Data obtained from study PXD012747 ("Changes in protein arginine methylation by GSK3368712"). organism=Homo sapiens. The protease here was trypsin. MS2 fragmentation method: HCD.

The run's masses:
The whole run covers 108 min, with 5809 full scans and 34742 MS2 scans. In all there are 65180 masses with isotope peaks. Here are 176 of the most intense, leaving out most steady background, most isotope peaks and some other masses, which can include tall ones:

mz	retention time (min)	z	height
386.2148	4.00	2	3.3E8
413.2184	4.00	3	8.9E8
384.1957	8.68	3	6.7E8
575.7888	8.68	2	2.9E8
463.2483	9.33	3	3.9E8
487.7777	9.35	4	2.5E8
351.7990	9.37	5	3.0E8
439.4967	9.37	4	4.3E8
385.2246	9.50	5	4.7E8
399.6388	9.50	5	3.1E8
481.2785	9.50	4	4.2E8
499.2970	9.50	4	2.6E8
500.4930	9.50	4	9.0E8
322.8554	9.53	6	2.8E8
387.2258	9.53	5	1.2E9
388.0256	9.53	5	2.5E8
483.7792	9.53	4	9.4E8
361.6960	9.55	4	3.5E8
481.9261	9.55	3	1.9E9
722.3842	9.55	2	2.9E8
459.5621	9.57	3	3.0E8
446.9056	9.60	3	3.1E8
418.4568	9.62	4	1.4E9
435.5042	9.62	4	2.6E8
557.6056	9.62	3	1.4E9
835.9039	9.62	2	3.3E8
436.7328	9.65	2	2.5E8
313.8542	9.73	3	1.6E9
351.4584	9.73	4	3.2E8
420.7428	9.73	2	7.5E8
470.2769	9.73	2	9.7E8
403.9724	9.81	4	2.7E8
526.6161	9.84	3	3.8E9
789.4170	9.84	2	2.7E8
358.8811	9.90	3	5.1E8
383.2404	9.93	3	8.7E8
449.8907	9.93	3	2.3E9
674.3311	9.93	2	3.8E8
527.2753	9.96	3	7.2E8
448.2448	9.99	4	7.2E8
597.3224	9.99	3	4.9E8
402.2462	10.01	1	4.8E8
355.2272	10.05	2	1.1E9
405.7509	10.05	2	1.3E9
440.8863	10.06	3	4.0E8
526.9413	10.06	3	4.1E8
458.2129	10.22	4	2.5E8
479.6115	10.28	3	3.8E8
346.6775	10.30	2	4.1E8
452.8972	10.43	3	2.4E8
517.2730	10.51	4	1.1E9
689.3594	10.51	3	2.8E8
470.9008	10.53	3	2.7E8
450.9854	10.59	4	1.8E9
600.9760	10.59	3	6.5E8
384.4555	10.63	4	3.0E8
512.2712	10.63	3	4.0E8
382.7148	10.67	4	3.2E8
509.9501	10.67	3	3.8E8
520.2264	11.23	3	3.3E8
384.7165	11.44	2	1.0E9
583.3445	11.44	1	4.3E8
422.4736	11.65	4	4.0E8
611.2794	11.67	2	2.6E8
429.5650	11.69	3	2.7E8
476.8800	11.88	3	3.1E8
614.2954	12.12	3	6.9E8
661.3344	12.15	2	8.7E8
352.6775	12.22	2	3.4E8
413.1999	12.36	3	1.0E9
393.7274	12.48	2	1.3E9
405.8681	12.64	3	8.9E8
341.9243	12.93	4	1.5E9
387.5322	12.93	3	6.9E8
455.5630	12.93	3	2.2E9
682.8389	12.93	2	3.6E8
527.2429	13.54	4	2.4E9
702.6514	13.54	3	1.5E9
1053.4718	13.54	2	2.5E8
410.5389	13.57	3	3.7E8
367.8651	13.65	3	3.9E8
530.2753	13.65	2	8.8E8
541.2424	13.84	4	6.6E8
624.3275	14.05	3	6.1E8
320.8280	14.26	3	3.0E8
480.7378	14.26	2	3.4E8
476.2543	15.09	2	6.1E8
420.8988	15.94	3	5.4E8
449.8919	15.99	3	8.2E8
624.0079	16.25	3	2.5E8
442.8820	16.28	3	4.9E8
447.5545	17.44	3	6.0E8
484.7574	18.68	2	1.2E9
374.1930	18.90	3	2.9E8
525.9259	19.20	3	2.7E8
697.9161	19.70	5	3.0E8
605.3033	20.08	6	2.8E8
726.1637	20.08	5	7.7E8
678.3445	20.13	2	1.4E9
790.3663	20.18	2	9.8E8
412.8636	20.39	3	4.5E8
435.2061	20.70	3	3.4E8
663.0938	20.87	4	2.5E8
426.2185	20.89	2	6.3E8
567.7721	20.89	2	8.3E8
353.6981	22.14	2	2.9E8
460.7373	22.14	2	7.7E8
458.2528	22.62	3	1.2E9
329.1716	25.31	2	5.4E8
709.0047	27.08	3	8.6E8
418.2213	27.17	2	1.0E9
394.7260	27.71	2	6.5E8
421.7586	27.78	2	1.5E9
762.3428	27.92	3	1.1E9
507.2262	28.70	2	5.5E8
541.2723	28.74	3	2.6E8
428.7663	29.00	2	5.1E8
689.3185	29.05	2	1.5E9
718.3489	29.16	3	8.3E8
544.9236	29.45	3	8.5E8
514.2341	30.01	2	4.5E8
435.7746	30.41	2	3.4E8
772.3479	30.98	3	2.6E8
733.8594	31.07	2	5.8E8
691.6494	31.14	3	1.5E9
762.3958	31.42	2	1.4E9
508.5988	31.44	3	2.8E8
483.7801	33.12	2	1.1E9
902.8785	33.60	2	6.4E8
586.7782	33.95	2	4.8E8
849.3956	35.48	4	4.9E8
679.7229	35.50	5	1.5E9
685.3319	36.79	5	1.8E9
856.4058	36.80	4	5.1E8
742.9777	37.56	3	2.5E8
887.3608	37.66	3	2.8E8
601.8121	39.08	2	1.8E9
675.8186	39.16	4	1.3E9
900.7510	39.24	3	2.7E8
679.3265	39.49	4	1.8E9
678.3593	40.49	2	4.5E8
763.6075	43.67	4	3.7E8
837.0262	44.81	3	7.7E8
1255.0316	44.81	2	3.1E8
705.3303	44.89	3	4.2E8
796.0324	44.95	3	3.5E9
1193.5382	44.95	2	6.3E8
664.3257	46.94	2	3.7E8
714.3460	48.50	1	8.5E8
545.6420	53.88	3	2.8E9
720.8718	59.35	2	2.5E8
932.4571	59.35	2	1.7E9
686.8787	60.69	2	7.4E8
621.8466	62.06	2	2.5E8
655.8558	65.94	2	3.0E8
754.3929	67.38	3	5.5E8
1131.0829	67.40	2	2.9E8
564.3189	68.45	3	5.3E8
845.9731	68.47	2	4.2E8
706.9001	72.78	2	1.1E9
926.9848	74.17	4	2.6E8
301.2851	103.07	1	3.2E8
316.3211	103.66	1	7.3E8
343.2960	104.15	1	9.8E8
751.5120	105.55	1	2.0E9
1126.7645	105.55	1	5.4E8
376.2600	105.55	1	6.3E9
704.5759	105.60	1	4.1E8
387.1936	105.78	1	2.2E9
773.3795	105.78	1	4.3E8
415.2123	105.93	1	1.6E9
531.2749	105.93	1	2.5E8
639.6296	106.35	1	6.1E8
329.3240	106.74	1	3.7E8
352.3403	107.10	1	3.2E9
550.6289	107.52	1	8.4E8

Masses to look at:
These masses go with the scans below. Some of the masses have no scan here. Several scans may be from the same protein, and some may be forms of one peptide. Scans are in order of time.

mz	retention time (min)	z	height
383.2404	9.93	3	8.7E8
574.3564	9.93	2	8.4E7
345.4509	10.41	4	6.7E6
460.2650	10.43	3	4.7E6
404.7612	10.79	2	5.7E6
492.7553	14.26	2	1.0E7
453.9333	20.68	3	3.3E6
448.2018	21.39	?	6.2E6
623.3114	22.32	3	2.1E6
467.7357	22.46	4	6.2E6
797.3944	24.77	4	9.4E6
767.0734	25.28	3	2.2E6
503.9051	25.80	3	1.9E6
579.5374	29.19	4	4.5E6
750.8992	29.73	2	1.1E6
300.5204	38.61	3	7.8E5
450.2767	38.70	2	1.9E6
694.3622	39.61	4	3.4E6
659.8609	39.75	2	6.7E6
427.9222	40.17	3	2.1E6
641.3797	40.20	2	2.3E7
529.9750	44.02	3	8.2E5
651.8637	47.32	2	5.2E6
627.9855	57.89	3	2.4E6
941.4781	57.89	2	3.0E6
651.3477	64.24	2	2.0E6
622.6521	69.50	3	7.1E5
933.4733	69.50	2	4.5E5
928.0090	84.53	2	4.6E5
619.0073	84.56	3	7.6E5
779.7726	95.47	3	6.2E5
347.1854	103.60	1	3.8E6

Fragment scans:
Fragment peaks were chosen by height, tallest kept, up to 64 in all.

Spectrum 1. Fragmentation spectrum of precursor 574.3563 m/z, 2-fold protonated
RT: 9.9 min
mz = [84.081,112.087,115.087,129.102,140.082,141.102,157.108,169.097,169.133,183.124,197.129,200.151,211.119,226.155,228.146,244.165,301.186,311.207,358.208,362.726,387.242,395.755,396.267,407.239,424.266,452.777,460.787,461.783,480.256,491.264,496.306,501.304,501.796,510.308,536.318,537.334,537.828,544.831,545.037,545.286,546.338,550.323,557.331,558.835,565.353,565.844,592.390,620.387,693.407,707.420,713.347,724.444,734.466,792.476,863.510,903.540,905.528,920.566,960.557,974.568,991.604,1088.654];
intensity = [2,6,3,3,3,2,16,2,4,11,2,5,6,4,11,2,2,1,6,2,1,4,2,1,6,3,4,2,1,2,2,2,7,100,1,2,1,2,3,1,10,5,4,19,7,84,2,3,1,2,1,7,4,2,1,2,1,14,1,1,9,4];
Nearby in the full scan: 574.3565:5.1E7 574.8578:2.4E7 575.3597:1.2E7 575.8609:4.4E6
Explained peaks:
- imm. K-NH3, 84.08
- imm. R-NH3, 112.09
- y1-H2O+, 129.10
- int. AP-CO, 141.10
- int. AP, 169.10
- int. PV-CO, 169.13
- int. PV, 197.13
- a2+, 200.15
- b2-NH3+, 211.12
- y2-H2O+, 226.16
- b2+, 228.15
- y2+, 244.17
- y3+, 301.19
- y4+, 358.21
- y7++, 362.73
- b7-NH3++, 387.24
- b7++, 395.76
- b4-NH3+, 407.24
- b4+, 424.27
- b9++, 452.78
- y9++, 460.79
- y10++, 496.31
- b10++, 501.30
- prec-H2O++, 565.35
- prec-NH3++, 565.84
- a6+, 592.39
- b6+, 620.39
- y7-NH3+, 707.42
- y7+, 724.44
- y9-NH3+, 903.54
- y9+, 920.57
- y10-NH3+, 974.57
- y10+, 991.60
Hits:
  RAPVPVR(me)GGPK (prob. 99%)
From: Interleukin enhancer-binding factor 3 (ILF3, Q12906)

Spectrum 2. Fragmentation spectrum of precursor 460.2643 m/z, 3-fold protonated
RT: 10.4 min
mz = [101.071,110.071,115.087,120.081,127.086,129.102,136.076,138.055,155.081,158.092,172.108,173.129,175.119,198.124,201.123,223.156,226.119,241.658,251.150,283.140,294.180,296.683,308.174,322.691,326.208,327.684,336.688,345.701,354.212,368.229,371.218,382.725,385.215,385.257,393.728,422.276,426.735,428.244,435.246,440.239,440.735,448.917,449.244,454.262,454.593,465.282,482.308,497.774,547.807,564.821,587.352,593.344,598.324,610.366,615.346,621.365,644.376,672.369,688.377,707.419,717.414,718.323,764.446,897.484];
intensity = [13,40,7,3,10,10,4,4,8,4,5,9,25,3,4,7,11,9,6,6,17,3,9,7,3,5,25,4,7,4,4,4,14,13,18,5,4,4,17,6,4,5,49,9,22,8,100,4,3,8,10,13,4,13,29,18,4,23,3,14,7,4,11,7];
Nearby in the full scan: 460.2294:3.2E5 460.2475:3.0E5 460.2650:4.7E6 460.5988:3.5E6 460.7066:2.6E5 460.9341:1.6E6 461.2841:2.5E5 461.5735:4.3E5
Explained peaks:
- imm. Q, 101.07
- imm. H, 110.07
- int. GP-CO, 127.09
- int. GP, 155.08
- y1-NH3+, 158.09
- y1+, 175.12
- int. PQ-CO, 198.12
- a2+, 223.16
- int. PQ, 226.12
- y4++, 241.66
- b2+, 251.15
- int. GPQ, 283.14
- b5++, 308.17
- b6-H2O++, 327.68
- b6++, 336.69
- y6-NH3++, 345.70
- y6++, 354.21
- y3-NH3+, 368.23
- y7++, 382.73
- b7++, 385.22
- y3+, 385.26
- b8-H2O++, 440.24
- b8-NH3++, 440.74
- b8++, 449.24
- prec-H2O+++, 454.26
- prec-NH3+++, 454.59
- y4-NH3+, 465.28
- y4+, 482.31
- b9++, 497.77
- y10++, 564.82
- a5+, 587.35
- y5-NH3+, 593.34
- b5-NH3+, 598.32
- y5+, 610.37
- b5+, 615.35
- y11++, 621.37
- a6+, 644.38
- b6+, 672.37
- y6+, 707.42
- y7+, 764.45
- b8+, 897.48
Hits:
  HLR(me)GHGPQPPLR (prob. 99%)
From: Zinc finger protein 579 (ZNF579, Q8NAF0)

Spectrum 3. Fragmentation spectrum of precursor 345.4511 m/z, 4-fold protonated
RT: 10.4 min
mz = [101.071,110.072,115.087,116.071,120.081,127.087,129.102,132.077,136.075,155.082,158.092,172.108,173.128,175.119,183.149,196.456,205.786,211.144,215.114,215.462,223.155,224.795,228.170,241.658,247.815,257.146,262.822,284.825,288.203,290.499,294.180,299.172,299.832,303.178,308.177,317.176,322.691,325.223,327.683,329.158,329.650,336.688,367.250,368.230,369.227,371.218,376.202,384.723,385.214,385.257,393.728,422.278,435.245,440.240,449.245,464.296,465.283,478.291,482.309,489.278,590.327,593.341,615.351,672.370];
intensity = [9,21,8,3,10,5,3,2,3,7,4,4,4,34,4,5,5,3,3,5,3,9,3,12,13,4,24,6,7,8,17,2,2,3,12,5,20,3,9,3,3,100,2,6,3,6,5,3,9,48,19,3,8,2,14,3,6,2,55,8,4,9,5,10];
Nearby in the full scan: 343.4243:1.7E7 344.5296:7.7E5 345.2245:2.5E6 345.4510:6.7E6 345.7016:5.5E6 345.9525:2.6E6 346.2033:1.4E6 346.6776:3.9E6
Same neutral mass as scan 2, at another charge and at about the same time. Shared peaks include scan 2's b6+, b6++, b7++, b8++, y1+, y3+, y4+ and y4++.
Explained peaks:
- imm. Q, 101.07
- imm. H, 110.07
- int. GP-CO, 127.09
- int. GP, 155.08
- y1-NH3+, 158.09
- y1+, 175.12
- int. PL-CO, 183.15
- b5+++, 205.79
- int. PL, 211.14
- a2+, 223.16
- b6+++, 224.80
- y4++, 241.66
- b7+++, 257.15
- y2+, 288.20
- b5-H2O++, 299.17
- b8+++, 299.83
- b5++, 308.18
- b6-H2O++, 327.68
- b6++, 336.69
- y3-NH3+, 368.23
- b7++, 385.21
- y3+, 385.26
- b8-H2O++, 440.24
- b8++, 449.25
- y4-H2O+, 464.30
- y4-NH3+, 465.28
- b4+, 478.29
- y4+, 482.31
- y5-NH3+, 593.34
- b5+, 615.35
- b6+, 672.37
Hits:
  HLR(me)GHGPQPPLR (prob. 99%)
From: Zinc finger protein 579 (ZNF579, Q8NAF0)

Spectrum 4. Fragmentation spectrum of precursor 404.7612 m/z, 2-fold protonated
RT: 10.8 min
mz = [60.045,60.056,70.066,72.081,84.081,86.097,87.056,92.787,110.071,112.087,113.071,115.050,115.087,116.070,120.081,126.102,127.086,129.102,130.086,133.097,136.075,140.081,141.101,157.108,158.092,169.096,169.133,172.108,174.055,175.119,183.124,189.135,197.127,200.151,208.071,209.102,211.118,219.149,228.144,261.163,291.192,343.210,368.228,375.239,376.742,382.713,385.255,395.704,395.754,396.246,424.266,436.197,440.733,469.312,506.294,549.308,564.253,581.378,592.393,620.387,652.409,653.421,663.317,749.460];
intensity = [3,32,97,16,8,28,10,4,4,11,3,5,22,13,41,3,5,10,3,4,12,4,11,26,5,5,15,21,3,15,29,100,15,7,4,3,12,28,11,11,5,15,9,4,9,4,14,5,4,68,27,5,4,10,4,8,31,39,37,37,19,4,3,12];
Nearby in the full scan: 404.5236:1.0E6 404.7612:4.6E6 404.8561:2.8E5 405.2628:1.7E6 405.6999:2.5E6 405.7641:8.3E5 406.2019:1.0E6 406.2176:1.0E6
Compared with scan 1, this peptide measures about 339.19 Da lighter. Recurring here: scan 1's b2+, b4+ and b6+. Moved by the same mass, divided by the ion's charge: scan 1's y7+ to 385.26 (y3+ here), y9+ to 581.38 (y5+ here), y9++ to 291.19 (y5++ here), y10+ to 652.41 (y6+ here).
Explained peaks:
- imm. P, 70.07
- imm. V, 72.08
- imm. R-NH3, 112.09
- int. AP-CO, 141.10
- int. AP, 169.10
- int. PV-CO, 169.13
- y1-NH3+, 172.11
- y1+, 189.14
- int. PV, 197.13
- a2+, 200.15
- b2-NH3+, 211.12
- b2+, 228.14
- b5++, 261.16
- y5++, 291.19
- y3-NH3+, 368.23
- y3+, 385.26
- prec-H2O++, 395.75
- prec-NH3++, 396.25
- b4+, 424.27
- y5+, 581.38
- a6+, 592.39
- b6+, 620.39
- y6+, 652.41
Hits:
  RAPVPVR(me) (prob. 95%)
From: Interleukin enhancer-binding factor 3 (ILF3, Q12906)

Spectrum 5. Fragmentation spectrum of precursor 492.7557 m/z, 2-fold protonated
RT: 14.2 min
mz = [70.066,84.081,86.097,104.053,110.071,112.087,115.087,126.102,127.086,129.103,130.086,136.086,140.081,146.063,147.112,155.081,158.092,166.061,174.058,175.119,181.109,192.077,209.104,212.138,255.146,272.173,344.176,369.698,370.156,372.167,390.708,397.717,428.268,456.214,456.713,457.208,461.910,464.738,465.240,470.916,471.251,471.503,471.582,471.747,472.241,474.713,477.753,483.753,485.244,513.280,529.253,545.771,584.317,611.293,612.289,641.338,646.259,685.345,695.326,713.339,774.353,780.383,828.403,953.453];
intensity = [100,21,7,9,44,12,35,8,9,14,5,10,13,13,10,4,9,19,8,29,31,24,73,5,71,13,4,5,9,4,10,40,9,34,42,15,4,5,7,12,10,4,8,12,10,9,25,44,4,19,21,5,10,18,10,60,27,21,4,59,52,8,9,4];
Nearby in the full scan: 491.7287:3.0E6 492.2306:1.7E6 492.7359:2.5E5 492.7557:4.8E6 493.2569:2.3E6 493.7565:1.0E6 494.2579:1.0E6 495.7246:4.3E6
Explained peaks:
- imm. P, 70.07
- imm. M, 104.05
- imm. R-NH3, 112.09
- int. GP-CO, 127.09
- a1+, 146.06
- int. GP, 155.08
- y1-NH3+, 158.09
- b1+, 174.06
- y1+, 175.12
- y2-NH3+, 255.15
- y2+, 272.17
- b2+, 344.18
- y8-NH3++, 397.72
- b4+, 472.24
- prec-H2O++, 483.75
- y5+, 513.28
- b5+, 529.25
- y6+, 584.32
- y7+, 641.34
- a7+, 685.35
- b7-H2O+, 695.33
- b7+, 713.34
Hits:
  (ac)-MR(me)GAGPSPR (prob. 99%)
From: A-kinase anchor protein 10, mitochondrial (AKAP10, O43572)

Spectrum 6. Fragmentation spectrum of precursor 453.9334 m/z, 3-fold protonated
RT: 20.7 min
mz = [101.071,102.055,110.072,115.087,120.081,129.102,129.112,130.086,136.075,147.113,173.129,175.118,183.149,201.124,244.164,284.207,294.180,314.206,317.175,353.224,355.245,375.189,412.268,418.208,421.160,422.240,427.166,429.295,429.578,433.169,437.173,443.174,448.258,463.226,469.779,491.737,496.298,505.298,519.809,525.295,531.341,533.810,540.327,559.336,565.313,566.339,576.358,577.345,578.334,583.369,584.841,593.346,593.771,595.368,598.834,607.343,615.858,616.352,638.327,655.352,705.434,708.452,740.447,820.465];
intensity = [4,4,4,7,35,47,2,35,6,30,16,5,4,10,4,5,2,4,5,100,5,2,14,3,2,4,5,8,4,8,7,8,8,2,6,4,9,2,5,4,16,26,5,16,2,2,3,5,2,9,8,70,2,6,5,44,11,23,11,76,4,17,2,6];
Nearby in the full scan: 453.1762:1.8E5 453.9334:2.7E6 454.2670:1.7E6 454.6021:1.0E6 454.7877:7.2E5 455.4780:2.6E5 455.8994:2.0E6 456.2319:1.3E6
Explained peaks:
- imm. Q, 101.07
- imm. F, 120.08
- y1-H2O+, 129.10
- y1-NH3+, 130.09
- y1+, 147.11
- b2+, 284.21
- y2+, 294.18
- y6++, 353.22
- b3+, 355.25
- b4+, 412.27
- y4+, 422.24
- prec-NH3+++, 448.26
- b8++, 469.78
- b9-H2O++, 496.30
- b9++, 505.30
- b10-NH3++, 525.30
- b10++, 533.81
- b5+, 540.33
- b11-NH3++, 598.83
- b11++, 607.34
- b6-NH3+, 638.33
- b6+, 655.35
- y6+, 705.43
- y7+, 820.47
Hits:
  R(me)IAGQDLR(me)AGFK (prob. 90%)
From: Leucine-rich repeat-containing protein 40 (LRRC40, Q9H9A6)

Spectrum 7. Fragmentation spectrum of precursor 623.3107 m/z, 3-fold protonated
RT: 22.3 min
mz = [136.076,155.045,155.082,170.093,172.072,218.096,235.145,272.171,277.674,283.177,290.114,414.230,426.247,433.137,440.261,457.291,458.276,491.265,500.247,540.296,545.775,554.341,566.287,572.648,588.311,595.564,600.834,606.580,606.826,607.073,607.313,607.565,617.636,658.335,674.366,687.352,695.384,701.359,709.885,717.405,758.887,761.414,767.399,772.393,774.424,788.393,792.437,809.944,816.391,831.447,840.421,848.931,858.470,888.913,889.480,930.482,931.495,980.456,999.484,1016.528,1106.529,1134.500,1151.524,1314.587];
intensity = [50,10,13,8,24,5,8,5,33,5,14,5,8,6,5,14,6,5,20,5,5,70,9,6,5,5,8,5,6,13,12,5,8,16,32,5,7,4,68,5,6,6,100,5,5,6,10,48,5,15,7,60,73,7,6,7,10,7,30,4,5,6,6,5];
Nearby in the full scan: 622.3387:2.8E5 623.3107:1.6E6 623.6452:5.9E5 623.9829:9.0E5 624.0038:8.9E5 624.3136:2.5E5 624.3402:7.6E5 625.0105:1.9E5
Explained peaks:
- imm. Y, 136.08
- b2-NH3+, 155.05
- int. PG, 155.08
- b2+, 172.07
- y2+, 272.17
- y5++, 277.67
- int. PGK, 283.18
- b4-NH3+, 433.14
- y4-NH3+, 440.26
- y4+, 457.29
- y5+, 554.34
- y15+++, 566.29
- y11++, 600.83
- prec-NH3+++, 617.64
- y12++, 674.37
- y13++, 709.89
- y6+, 717.41
- y14-NH3++, 758.89
- y14++, 767.40
- y7+, 774.42
- y8+, 831.45
- y15-NH3++, 840.42
- y15++, 848.93
- y10+, 1016.53
- b11-NH3+, 1134.50
- b11+, 1151.52
- b12+, 1314.59
Hits:
  GNYDAFR(me2)GQGGYPGKPR (prob. 90%)
From: Serrate RNA effector molecule homolog (SRRT, Q9BXP5)

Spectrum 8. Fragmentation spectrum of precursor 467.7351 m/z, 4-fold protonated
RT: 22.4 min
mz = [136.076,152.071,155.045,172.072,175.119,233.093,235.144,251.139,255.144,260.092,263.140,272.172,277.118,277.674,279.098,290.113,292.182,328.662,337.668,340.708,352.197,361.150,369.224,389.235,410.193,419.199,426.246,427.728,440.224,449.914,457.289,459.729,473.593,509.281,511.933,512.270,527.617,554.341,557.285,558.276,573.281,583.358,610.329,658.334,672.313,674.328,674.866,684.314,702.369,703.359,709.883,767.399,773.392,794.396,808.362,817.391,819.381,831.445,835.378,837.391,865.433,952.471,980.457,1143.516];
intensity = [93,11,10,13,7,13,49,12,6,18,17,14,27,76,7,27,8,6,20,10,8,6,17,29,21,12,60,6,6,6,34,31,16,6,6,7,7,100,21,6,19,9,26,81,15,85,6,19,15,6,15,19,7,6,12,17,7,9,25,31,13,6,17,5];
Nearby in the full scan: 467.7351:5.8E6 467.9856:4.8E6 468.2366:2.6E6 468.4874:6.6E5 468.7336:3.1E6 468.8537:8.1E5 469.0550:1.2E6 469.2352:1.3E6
Same neutral mass as scan 7, at another charge and at about the same time. The peaks in common include scan 7's b2+, y2+, y4+, y5+, y5++, y8+, y13++ and y14++.
Explained peaks:
- imm. Y, 136.08
- b2-NH3+, 155.05
- b2+, 172.07
- y1+, 175.12
- y2-NH3+, 255.14
- y2+, 272.17
- y5++, 277.67
- y12+++, 449.91
- y4+, 457.29
- y13+++, 473.59
- y14+++, 511.93
- y14+++ iso1, 512.27
- y5+, 554.34
- y13++, 709.88
- y14++, 767.40
- y8+, 831.45
- b7-NH3+, 835.38
Hits:
  GNYDAFR(me2)GQGGYPGKPR (prob. 80%)
From: Serrate RNA effector molecule homolog (SRRT, Q9BXP5), if the peptide is right

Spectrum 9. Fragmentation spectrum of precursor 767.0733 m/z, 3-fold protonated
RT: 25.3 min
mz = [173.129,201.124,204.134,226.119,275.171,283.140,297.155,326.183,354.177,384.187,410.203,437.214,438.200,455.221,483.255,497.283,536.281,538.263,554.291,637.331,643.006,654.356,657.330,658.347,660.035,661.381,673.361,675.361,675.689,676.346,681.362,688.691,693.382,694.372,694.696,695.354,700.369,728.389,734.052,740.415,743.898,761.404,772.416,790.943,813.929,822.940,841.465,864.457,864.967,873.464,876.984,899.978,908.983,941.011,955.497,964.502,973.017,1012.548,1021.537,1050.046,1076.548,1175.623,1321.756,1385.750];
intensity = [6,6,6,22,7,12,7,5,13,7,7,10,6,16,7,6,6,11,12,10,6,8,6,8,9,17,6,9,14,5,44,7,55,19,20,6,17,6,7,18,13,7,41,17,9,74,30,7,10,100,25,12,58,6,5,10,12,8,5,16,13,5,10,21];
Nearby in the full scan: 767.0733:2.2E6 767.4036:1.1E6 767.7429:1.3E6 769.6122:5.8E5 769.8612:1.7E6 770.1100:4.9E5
Explained peaks:
- a2+, 173.13
- b2+, 201.12
- y2+, 204.13
- int. PQ, 226.12
- y3+, 275.17
- int. GPQ, 283.14
- int. PQA, 297.16
- int. GPQA, 354.18
- int. TGPQ, 384.19
- int. PASQA, 455.22
- b5+, 483.26
- b6-H2O+, 536.28
- b6+, 554.29
- b7-H2O+, 637.33
- y7+, 658.35
- y13-CH4SO++, 661.38
- y20+++, 681.36
- y13++, 693.38
- y21+++, 700.37
- y22+++, 734.05
- y15-CH4SO++, 740.42
- y14++, 743.90
- prec-NH3+++, 761.40
- y15++, 772.42
- y16-CH4SO++, 790.94
- y16-H2O++, 813.93
- y16++, 822.94
- y17-CH4SO++, 841.47
- y17-H2O++, 864.46
- y17-H2O++ iso1, 864.97
- y17++, 873.46
- y18-CH4SO++, 876.98
- y18-H2O++, 899.98
- y18++, 908.98
- y19-CH4SO++, 941.01
- y19-NH3++, 964.50
- y19++, 973.02
- y10-CH4SO+, 1012.55
- y20++, 1021.54
- y21++, 1050.05
- y10+, 1076.55
- y11+, 1175.62
- y13-CH4SO+, 1321.76
- y13+, 1385.75
Hits:
  VTGPQATTGTPLVTM(ox)R(me)PASQAGK (prob. 99%)
From: Host cell factor 1 (HCFC1, P51610)

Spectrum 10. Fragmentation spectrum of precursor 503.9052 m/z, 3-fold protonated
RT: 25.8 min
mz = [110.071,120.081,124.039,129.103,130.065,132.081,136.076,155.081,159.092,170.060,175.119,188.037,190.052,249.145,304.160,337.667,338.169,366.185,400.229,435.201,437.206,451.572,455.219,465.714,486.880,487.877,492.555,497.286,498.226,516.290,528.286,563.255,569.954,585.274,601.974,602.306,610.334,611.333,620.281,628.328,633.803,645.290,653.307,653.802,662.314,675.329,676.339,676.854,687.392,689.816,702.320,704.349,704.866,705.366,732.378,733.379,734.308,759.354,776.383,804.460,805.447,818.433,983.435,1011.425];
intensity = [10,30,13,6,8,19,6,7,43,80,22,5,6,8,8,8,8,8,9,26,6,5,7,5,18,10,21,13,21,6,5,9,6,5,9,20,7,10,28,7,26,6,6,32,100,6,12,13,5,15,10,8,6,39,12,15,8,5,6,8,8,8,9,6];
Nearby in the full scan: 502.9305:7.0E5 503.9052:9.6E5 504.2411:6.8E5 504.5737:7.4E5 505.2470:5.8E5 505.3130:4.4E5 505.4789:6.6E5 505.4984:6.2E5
Explained peaks:
- imm. F, 120.08
- imm. W, 159.09
- y1+, 175.12
- y2+, 304.16
- y3+, 435.20
- b8-NH3++, 437.21
- b9-NH3++, 465.71
- y9++, 498.23
- y4+, 563.26
- y5+, 620.28
- y11++, 633.80
- y12-H2O++, 653.31
- y12-NH3++, 653.80
- y12++, 662.31
- b7-NH3+, 759.35
- b7+, 776.38
Hits:
  WGTR(me)GGFNGQMER (prob. 99%)
From: Methyl-CpG-binding domain protein 6 (MBD6, Q96DN6)

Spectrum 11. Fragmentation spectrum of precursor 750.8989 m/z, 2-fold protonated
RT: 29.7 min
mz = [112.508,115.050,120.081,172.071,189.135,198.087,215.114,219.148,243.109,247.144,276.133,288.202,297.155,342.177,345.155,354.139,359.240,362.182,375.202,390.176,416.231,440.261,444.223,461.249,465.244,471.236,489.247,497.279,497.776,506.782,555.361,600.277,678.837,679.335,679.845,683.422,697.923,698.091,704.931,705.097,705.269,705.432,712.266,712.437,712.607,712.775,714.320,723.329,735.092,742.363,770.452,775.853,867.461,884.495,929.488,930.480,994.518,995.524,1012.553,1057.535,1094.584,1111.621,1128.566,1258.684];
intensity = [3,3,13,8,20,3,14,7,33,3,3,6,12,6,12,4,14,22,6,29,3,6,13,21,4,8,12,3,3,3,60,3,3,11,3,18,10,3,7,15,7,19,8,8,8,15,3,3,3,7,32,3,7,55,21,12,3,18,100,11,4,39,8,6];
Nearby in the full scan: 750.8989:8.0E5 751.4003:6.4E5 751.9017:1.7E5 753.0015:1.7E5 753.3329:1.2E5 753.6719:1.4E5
Explained peaks:
- b2+, 115.05
- imm. F, 120.08
- b3+, 172.07
- y1+, 189.14
- a4+, 215.11
- int. FV-CO, 219.15
- b4+, 243.11
- int. FV, 247.14
- int. GAF, 276.13
- y2+, 288.20
- int. VQN, 342.18
- y3+, 359.24
- a5+, 362.18
- int. FVQ, 375.20
- b5+, 390.18
- a6+, 461.25
- b6-H2O+, 471.24
- b6+, 489.25
- y9-H2O++, 497.78
- y9++, 506.78
- y5+, 555.36
- b7-NH3+, 600.28
- y6+, 683.42
- b8-NH3+, 714.32
- y7+, 770.45
- y8-NH3+, 867.46
- y8+, 884.50
- y9-NH3+, 995.52
- y9+, 1012.55
- y10+, 1111.62
- y11+, 1258.68
Hits:
  GGGAFVQNSQPVAVR(me) (prob. 99%)
From: Kinesin-1 heavy chain (KIF5B, P33176)

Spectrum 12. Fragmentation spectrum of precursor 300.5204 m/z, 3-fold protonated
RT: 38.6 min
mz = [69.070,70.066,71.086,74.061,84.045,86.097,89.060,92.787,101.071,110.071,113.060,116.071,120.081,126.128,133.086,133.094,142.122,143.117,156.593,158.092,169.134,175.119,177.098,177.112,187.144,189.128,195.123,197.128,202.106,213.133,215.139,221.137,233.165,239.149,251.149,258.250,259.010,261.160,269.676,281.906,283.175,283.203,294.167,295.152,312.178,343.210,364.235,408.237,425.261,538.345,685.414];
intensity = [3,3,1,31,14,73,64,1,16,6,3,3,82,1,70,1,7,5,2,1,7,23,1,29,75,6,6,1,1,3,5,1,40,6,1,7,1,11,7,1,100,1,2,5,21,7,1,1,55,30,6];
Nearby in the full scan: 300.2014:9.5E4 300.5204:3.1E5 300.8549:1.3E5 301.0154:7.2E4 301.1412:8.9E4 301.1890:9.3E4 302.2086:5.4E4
Explained peaks:
- a1+, 74.06
- imm. L/I, 86.10
- imm. H, 110.07
- imm. F, 120.08
- y2++, 156.59
- y1-NH3+, 158.09
- y1+, 175.12
- a2+, 187.14
- b2-H2O+, 197.13
- y3++, 213.13
- b2+, 215.14
- int. LH, 251.15
- y4-NH3++, 261.16
- y4++, 269.68
- y2-H2O+, 294.17
- y2-NH3+, 295.15
- y2+, 312.18
- y5++, 343.21
- int. LLH, 364.24
- y3-NH3+, 408.24
- y3+, 425.26
- y4+, 538.35
- y5+, 685.41
Hits:
  TIFLLHR (prob. 99%)
From: Translin-associated protein X (TSNAX, Q99598)

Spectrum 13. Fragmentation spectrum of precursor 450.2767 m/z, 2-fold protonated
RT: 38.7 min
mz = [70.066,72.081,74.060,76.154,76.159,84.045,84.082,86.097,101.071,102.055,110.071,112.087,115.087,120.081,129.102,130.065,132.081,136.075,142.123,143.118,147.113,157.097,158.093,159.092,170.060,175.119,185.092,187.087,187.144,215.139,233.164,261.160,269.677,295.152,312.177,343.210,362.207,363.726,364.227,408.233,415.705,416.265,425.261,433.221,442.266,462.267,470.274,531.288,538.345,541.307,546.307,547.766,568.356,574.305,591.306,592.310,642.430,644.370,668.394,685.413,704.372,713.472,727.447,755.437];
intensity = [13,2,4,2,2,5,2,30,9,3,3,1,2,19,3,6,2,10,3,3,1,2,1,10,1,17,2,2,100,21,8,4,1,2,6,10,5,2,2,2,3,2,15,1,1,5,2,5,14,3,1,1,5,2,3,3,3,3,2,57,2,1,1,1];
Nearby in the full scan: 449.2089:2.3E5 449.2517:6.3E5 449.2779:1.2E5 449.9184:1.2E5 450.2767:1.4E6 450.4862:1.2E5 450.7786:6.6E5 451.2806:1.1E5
Same neutral mass as scan 12, in a different charge state and at about the same time. The peaks in common include scan 12's b2+, y1+, y2+, y3+, y4+, y4++, y5+ and y5++.
Explained peaks:
- a1+, 74.06
- imm. L/I, 86.10
- imm. H, 110.07
- imm. R-NH3, 112.09
- imm. F, 120.08
- y1-NH3+, 158.09
- y1+, 175.12
- a2+, 187.14
- b2+, 215.14
- y4-NH3++, 261.16
- y4++, 269.68
- y2-NH3+, 295.15
- y2+, 312.18
- y5++, 343.21
- b3+, 362.21
- y3-NH3+, 408.23
- y3+, 425.26
- y4+, 538.35
- y5+, 685.41
Hits:
  TIFLLHR (prob. 99%)
From: Translin-associated protein X (TSNAX, Q99598)

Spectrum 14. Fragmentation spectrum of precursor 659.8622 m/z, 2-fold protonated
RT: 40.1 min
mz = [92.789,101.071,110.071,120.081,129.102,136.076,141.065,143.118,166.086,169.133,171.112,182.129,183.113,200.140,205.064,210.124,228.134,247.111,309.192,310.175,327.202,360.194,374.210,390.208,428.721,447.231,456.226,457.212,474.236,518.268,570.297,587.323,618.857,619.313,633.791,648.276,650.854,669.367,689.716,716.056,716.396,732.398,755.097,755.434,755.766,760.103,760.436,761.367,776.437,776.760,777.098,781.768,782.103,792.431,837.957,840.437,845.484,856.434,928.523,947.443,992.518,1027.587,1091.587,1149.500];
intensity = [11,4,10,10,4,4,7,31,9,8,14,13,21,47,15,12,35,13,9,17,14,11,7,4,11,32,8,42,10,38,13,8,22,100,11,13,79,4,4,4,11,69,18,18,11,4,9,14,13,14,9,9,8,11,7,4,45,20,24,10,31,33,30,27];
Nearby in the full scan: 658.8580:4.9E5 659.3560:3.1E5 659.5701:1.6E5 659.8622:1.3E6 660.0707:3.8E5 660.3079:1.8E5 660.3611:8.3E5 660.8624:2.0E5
Explained peaks:
- a1+, 101.07
- a2+, 200.14
- b2-H2O+, 210.12
- b2+, 228.13
- int. VM(ox), 247.11
- b3-H2O+, 309.19
- b3-NH3+, 310.18
- b3+, 327.20
- int. VM(ox)L, 360.19
- int. M(ox)LL, 374.21
- y4+, 390.21
- y5+, 447.23
- b4-H2O+, 456.23
- b4-NH3+, 457.21
- b4+, 474.24
- y6+, 518.27
- b5-NH3+, 570.30
- b5+, 587.32
- y7+, 619.31
- prec-H2O++, 650.85
- y8+, 732.40
- y9+, 845.48
- y10-CH4SO+, 928.52
- y10+, 992.52
- y11-CH4SO+, 1027.59
- y11+, 1091.59
Hits:
  QVVM(ox)LLTAGSGGR(me) (prob. 99%)
From: ATP-dependent RNA helicase DHX33 (DHX33, Q9H6R0)

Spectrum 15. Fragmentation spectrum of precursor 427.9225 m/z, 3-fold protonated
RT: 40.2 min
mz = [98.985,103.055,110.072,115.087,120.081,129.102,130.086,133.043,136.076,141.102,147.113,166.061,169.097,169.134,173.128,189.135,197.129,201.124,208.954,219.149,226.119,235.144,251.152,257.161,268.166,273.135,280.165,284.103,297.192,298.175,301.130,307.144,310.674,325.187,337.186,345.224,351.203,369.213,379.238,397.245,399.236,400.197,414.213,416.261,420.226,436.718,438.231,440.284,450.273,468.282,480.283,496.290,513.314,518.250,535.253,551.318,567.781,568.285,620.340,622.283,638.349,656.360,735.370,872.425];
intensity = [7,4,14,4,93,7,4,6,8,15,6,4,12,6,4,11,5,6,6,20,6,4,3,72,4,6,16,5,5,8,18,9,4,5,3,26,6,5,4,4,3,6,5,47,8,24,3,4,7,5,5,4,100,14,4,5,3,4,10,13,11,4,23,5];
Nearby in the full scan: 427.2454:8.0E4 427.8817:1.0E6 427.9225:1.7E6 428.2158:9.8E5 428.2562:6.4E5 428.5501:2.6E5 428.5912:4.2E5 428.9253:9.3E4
Explained peaks:
- a2+, 141.10
- b2+, 169.10
- int. PV-CO, 169.13
- int. VT-CO, 173.13
- y1+, 189.14
- int. PV, 197.13
- int. VT, 201.12
- int. PAG, 226.12
- y5++, 257.16
- b3+, 268.17
- int. PVT-H2O, 280.17
- int. PVT, 298.18
- int. PAGV, 325.19
- y3+, 345.22
- b4-H2O+, 351.20
- b4+, 369.21
- int. PVTV, 397.25
- y4-NH3+, 399.24
- y4+, 416.26
- a5+, 440.28
- b5-H2O+, 450.27
- b5+, 468.28
- y5-NH3+, 496.29
- y5+, 513.31
- b6-H2O+, 551.32
- b7-H2O+, 638.35
- b7+, 656.36
Hits:
  APVTVTSLPAGVR(me) (prob. 99%)
From: Host cell factor 1 (HCFC1, P51610)
Probably co-isolated: FVYHLSDLC(cam)K (3+), giving y1+ 147.11, y2+ 307.14, y3+ 420.23, y4+ 535.25, y5+ 622.28, y6+ 735.37, y7+ 872.43

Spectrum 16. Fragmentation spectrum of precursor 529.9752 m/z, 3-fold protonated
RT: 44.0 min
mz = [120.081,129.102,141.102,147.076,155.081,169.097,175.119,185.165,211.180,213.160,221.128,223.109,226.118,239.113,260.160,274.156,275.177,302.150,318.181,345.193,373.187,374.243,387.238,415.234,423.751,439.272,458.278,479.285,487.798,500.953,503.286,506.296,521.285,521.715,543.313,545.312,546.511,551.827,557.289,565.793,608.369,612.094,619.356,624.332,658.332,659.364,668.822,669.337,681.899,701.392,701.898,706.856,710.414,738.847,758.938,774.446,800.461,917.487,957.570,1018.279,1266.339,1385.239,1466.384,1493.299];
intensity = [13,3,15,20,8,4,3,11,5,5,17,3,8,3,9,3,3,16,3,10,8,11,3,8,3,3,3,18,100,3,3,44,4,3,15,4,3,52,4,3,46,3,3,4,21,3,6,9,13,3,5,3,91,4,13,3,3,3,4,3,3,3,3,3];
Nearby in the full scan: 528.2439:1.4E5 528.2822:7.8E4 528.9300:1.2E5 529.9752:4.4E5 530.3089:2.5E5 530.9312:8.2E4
Explained peaks:
- imm. F, 120.08
- a2+, 141.10
- int. PG, 155.08
- b2+, 169.10
- y1+, 175.12
- b3+, 226.12
- int. PGF, 302.15
- int. GFL, 318.18
- a4+, 345.19
- b4+, 373.19
- int. PGFL, 415.23
- y7++, 439.27
- y8-NH3++, 479.29
- y8++, 487.80
- y13+++, 506.30
- y9-NH3++, 543.31
- y9++, 551.83
- y10++, 608.37
- y11++, 681.90
- y12-NH3++, 701.90
- y12++, 710.41
- y13++, 758.94
- y8-NH3+, 957.57
Hits:
  APGFLQPPPLR(me)QPR (prob. 98%)
From: Polyadenylate-binding protein-interacting protein 1 (PAIP1, Q9H074)

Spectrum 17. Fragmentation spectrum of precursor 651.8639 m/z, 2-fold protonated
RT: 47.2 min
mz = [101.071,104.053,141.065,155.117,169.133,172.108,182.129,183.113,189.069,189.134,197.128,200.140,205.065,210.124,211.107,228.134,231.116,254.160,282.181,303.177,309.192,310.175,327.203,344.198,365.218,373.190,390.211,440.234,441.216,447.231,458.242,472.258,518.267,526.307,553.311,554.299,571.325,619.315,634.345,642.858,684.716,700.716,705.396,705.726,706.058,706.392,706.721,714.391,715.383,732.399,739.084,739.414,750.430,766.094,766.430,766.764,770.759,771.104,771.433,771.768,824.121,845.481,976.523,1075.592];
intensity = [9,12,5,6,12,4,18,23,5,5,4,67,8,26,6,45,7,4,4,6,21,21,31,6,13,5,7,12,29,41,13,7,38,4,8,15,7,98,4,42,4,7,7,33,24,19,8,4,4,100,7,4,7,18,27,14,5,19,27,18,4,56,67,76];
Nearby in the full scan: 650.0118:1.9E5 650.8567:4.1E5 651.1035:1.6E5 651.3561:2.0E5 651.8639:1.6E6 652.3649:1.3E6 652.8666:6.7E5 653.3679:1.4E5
Compared with scan 14, this peptide measures about 16.00 Da lighter. The peaks in common include scan 14's b2+, b3+, y4+, y5+, y6+, y7+, y8+ and y9+. Shifted by that mass: scan 14's b4+ to 458.24, b5+ to 571.33, y10+ to 976.52, y11+ to 1075.59.
Explained peaks:
- a1+, 101.07
- imm. M, 104.05
- y1-NH3+, 172.11
- y1+, 189.13
- a2+, 200.14
- b2-H2O+, 210.12
- b2-NH3+, 211.11
- b2+, 228.13
- int. VM, 231.12
- y3+, 303.18
- b3-H2O+, 309.19
- b3-NH3+, 310.18
- b3+, 327.20
- int. VML, 344.20
- y4+, 390.21
- b4-H2O+, 440.23
- b4-NH3+, 441.22
- y5+, 447.23
- b4+, 458.24
- y6+, 518.27
- b5-H2O+, 553.31
- b5-NH3+, 554.30
- b5+, 571.33
- y7+, 619.32
- prec-H2O++, 642.86
- y8-H2O+, 714.39
- y8+, 732.40
- y9+, 845.48
- y10+, 976.52
- y11+, 1075.59
Hits:
  QVVMLLTAGSGGR(me) (prob. 99%)
From: ATP-dependent RNA helicase DHX33 (DHX33, Q9H6R0)

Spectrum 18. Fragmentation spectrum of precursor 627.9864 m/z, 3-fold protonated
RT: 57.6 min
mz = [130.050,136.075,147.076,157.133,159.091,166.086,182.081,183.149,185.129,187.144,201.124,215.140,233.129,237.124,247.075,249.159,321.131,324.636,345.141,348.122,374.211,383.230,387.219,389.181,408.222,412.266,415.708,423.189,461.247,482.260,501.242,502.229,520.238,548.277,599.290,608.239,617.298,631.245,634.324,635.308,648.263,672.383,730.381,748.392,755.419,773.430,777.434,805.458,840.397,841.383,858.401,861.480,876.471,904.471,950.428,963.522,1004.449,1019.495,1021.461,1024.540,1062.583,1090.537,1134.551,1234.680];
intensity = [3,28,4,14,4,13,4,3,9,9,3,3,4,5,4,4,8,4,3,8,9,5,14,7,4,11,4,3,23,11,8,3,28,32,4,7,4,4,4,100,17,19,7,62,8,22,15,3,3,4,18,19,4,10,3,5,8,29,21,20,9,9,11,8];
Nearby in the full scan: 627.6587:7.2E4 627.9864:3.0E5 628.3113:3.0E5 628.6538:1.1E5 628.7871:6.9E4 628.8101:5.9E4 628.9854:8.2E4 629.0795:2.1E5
Explained peaks:
- imm. Y, 136.08
- a2+, 157.13
- b2+, 185.13
- int. LS, 201.12
- y3+, 374.21
- y4+, 461.25
- y5+, 548.28
- y6-H2O+, 617.30
- b6-NH3+, 631.25
- y6+, 635.31
- b6+, 648.26
- y7-H2O+, 730.38
- y7+, 748.39
- b8-H2O+, 840.40
- b8-NH3+, 841.38
- b8+, 858.40
- y8+, 861.48
- b9-NH3+, 1004.45
- b9+, 1021.46
- y9+, 1024.54
- b10+, 1134.55
- y11+, 1234.68
Hits:
  ALNSDM(ox)PLYILSSSQGR(me) (prob. 99%)
From: Nonsense-mediated mRNA decay factor SMG8 (SMG8, Q8ND04)

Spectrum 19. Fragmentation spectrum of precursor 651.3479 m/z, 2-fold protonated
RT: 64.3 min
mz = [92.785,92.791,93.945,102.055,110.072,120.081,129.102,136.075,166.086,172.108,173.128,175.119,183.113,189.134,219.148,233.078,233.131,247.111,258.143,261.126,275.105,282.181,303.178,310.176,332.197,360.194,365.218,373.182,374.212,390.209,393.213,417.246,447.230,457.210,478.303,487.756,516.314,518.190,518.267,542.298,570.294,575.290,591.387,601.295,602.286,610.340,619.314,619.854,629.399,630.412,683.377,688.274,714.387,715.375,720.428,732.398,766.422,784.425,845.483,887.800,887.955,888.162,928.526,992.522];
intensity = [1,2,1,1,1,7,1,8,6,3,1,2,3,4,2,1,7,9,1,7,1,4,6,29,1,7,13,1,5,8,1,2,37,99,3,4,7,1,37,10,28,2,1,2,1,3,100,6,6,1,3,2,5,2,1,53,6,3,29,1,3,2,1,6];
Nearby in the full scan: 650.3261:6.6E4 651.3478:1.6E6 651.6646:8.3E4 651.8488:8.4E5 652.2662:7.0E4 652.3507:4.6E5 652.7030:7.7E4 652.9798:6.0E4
Relative to scan 14, the neutral mass is about 17.03 Da lighter. Shared peaks include that scan's y4+, y5+, y6+, y7+, y8+, y9+ and y10+. Moved by the same mass: that scan's b3+ to 310.18, b4+ to 457.21, b5+ to 570.29.
Explained peaks:
- y1-NH3+, 172.11
- a2+, 183.11
- y1+, 189.13
- int. M(ox)L-CO, 233.13
- int. VM(ox), 247.11
- int. M(ox)L, 261.13
- a3+, 282.18
- y3+, 303.18
- b3+, 310.18
- int. VM(ox)L, 360.19
- y4-NH3+, 373.18
- int. M(ox)LL, 374.21
- y4+, 390.21
- b4-CH4SO+, 393.21
- y5+, 447.23
- b4+, 457.21
- y10-H2O++, 487.76
- y6+, 518.27
- a5+, 542.30
- b5+, 570.29
- y7-NH3+, 602.29
- y7+, 619.31
- b6+, 683.38
- y8-H2O+, 714.39
- y8-NH3+, 715.38
- b7-CH4SO+, 720.43
- y8+, 732.40
- b7-H2O+, 766.42
- b7+, 784.43
- y9+, 845.48
- y10+, 992.52
Hits:
  (pyro)-QVVM(ox)LLTAGSGGR(me) (prob. 99%)
From: ATP-dependent RNA helicase DHX33 (DHX33, Q9H6R0)

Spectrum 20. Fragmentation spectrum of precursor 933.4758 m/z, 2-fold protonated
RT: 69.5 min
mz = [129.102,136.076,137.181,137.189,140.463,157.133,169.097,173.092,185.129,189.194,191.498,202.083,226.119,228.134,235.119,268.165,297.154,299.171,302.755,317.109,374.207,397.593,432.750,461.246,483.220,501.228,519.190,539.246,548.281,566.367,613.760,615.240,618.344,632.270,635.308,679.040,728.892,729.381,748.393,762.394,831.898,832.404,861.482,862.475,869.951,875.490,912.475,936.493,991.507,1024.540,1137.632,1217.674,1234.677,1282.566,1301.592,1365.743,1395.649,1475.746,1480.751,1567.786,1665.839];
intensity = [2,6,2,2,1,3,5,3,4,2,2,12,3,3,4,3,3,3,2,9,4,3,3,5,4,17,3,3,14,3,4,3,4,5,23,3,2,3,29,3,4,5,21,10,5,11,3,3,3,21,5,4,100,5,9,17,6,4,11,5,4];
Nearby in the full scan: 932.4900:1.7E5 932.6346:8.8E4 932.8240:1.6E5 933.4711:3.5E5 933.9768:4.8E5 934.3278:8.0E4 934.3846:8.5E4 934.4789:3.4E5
Compared with scan 18, this peptide measures about 16.00 Da lighter. Recurring here: that scan's y3+, y4+, y5+, y6+, y7+, y8+, y9+ and y11+. Moved by the same mass: that scan's b6+ to 632.27.
Explained peaks:
- imm. Y, 136.08
- a2+, 157.13
- b2+, 185.13
- int. NS, 202.08
- int. LN, 228.13
- b3+, 299.17
- int. NSD, 317.11
- y3+, 374.21
- y4+, 461.25
- b5-H2O+, 483.22
- b5+, 501.23
- y5+, 548.28
- b6-NH3+, 615.24
- b6+, 632.27
- y6+, 635.31
- y7+, 748.39
- y15-H2O++, 832.40
- y8+, 861.48
- y9+, 1024.54
- y10+, 1137.63
- y11-NH3+, 1217.67
- y11+, 1234.68
- y12+, 1365.74
- y13+, 1480.75
- y14+, 1567.79
Hits:
  ALNSDMPLYILSSSQGR(me) (prob. 99%)
From: Nonsense-mediated mRNA decay factor SMG8 (SMG8, Q8ND04)

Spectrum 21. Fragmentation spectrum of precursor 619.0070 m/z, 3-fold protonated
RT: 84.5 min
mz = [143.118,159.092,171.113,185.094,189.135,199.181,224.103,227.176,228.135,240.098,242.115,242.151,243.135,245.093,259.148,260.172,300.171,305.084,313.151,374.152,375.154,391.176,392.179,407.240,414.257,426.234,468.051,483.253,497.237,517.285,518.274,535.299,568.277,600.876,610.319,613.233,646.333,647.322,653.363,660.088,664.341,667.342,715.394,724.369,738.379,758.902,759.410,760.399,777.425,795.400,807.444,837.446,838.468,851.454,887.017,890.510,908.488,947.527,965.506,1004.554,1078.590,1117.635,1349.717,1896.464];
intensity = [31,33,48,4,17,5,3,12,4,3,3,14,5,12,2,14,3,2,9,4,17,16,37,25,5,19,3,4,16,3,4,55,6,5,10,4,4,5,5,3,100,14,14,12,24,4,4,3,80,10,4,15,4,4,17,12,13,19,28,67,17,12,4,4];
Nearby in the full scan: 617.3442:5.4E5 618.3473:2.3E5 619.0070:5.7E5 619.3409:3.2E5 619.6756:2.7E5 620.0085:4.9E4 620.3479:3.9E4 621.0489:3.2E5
Explained peaks:
- a2+, 143.12
- b2+, 171.11
- int. PS, 185.09
- y1+, 189.14
- int. LL-CO, 199.18
- int. PSG-H2O, 224.10
- int. LL, 227.18
- int. IGG, 228.14
- int. PSG, 242.12
- b3+, 242.15
- int. LE, 243.14
- y2+, 260.17
- int. PSGA, 313.15
- y3+, 407.24
- b5+, 426.23
- int. PSPSGA, 497.24
- y4-H2O+, 517.29
- y4-NH3+, 518.27
- y4+, 535.30
- b7+, 610.32
- y5-H2O+, 646.33
- y5-NH3+, 647.32
- y5+, 664.34
- b8+, 667.34
- y14++, 715.39
- b9+, 738.38
- y15++, 758.90
- y6-H2O+, 759.41
- y6-NH3+, 760.40
- y6+, 777.43
- y16++, 807.44
- b10+, 851.45
- y7+, 890.51
- b11+, 908.49
- y8+, 947.53
- b12+, 965.51
- y9+, 1004.55
- b13+, 1078.59
- y10+, 1117.64
Hits:
  AVAPSPSGAIGGLLEQFAR(me) (prob. 99%)
From: Phosphatidylinositol-3,5-bisphosphate 3-phosphatase MTMR14 (MTMR14, Q8NCE2)

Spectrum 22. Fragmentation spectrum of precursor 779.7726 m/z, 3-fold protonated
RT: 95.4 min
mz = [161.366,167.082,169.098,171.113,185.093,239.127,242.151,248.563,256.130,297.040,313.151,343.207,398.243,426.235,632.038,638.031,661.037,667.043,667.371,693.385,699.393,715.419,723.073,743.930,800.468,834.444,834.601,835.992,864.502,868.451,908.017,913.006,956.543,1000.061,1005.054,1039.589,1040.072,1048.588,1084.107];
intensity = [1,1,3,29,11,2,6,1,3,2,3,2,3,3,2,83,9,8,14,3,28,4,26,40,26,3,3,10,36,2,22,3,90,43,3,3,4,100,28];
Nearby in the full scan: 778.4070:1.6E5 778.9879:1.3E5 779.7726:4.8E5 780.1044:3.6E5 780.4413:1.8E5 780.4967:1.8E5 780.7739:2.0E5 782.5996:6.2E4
Relative to scan 21, this peptide measures about 482.30 Da heavier. The peaks in common include scan 21's b2+, b3+ and b5+. Moved by the same mass, divided by the ion's charge: scan 21's y14++ to 956.54 (y19++ here), y15++ to 1000.06 (y20++ here), y16++ to 1048.59 (y21++ here).
Explained peaks:
- int. PS-H2O, 167.08
- int. AP, 169.10
- b2+, 171.11
- int. PS, 185.09
- b3+, 242.15
- int. APS, 256.13
- int. PSGA, 313.15
- a5+, 398.24
- b5+, 426.24
- y21+++, 699.39
- y13++, 715.42
- y22+++, 723.07
- y14++, 743.93
- y15++, 800.47
- y16++, 835.99
- y17++, 864.50
- y18++, 908.02
- y19++, 956.54
- y20++, 1000.06
- y21-H2O++, 1039.59
- y21-NH3++, 1040.07
- y21++, 1048.59
- y22++, 1084.11
Hits:
  AVAPSPSGAIGGLLEQFAR(me)GVGLR (prob. 80%)
  AVAPSPSGAIGGLLEQFARGVGLR(me) (prob. 10%)
The peaks do not settle the modification site.
From: Phosphatidylinositol-3,5-bisphosphate 3-phosphatase MTMR14 (MTMR14, Q8NCE2)

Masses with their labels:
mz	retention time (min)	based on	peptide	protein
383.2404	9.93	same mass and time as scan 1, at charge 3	RAPVPVR(me)GGPK	ILF3
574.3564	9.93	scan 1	RAPVPVR(me)GGPK	ILF3
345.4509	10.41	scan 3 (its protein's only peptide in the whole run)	HLR(me)GHGPQPPLR	ZNF579 (rests on one peptide)
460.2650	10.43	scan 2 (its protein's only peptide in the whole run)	HLR(me)GHGPQPPLR	ZNF579 (rests on one peptide)
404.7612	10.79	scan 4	RAPVPVR(me)	ILF3
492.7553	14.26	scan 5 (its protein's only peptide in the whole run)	(ac)-MR(me)GAGPSPR	AKAP10 (rests on one peptide)
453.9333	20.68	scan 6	R(me)IAGQDLR(me)AGFK	LRRC40
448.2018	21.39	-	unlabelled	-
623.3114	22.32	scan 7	GNYDAFR(me2)GQGGYPGKPR	SRRT
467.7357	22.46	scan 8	GNYDAFR(me2)GQGGYPGKPR (uncertain)	SRRT, if the peptide is right
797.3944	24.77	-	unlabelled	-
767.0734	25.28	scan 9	VTGPQATTGTPLVTM(ox)R(me)PASQAGK	HCFC1
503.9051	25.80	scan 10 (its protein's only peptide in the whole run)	WGTR(me)GGFNGQMER	MBD6 (rests on one peptide)
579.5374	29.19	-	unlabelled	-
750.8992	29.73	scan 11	GGGAFVQNSQPVAVR(me)	KIF5B
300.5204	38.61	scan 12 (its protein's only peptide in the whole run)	TIFLLHR	TSNAX (rests on one peptide)
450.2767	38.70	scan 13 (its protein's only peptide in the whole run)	TIFLLHR	TSNAX (rests on one peptide)
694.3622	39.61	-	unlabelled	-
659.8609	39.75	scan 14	QVVM(ox)LLTAGSGGR(me)	DHX33
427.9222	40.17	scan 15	APVTVTSLPAGVR(me)	HCFC1
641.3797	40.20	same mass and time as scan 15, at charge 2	APVTVTSLPAGVR(me)	HCFC1
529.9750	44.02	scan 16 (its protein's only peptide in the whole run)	APGFLQPPPLR(me)QPR	PAIP1 (rests on one peptide)
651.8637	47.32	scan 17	QVVMLLTAGSGGR(me)	DHX33
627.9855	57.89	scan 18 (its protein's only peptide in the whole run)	ALNSDM(ox)PLYILSSSQGR(me)	SMG8 (rests on one peptide)
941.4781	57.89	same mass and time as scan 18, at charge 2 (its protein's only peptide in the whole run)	ALNSDM(ox)PLYILSSSQGR(me)	SMG8 (rests on one peptide)
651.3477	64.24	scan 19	(pyro)-QVVM(ox)LLTAGSGGR(me)	DHX33
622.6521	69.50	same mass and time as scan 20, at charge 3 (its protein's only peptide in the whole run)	ALNSDMPLYILSSSQGR(me)	SMG8 (rests on one peptide)
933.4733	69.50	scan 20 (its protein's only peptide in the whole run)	ALNSDMPLYILSSSQGR(me)	SMG8 (rests on one peptide)
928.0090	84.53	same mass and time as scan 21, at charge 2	AVAPSPSGAIGGLLEQFAR(me)	MTMR14
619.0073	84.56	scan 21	AVAPSPSGAIGGLLEQFAR(me)	MTMR14
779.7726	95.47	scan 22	AVAPSPSGAIGGLLEQFAR(me)GVGLR (site uncertain)	MTMR14
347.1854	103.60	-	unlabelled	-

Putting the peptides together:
- Scans 1 and 4: 2 peptides of Interleukin enhancer-binding factor 3 (ILF3, Q12906). These scans cover residues 603-613 of its 894 residues.
- Scans 9 and 15: 2 peptides of Host cell factor 1 (HCFC1, P51610). These scans cover residues 489-524 of its 2035 residues.
- Scans 21 and 22: 2 peptides of Phosphatidylinositol-3,5-bisphosphate 3-phosphatase MTMR14 (MTMR14, Q8NCE2). These scans cover residues 620-643 of its 650 residues.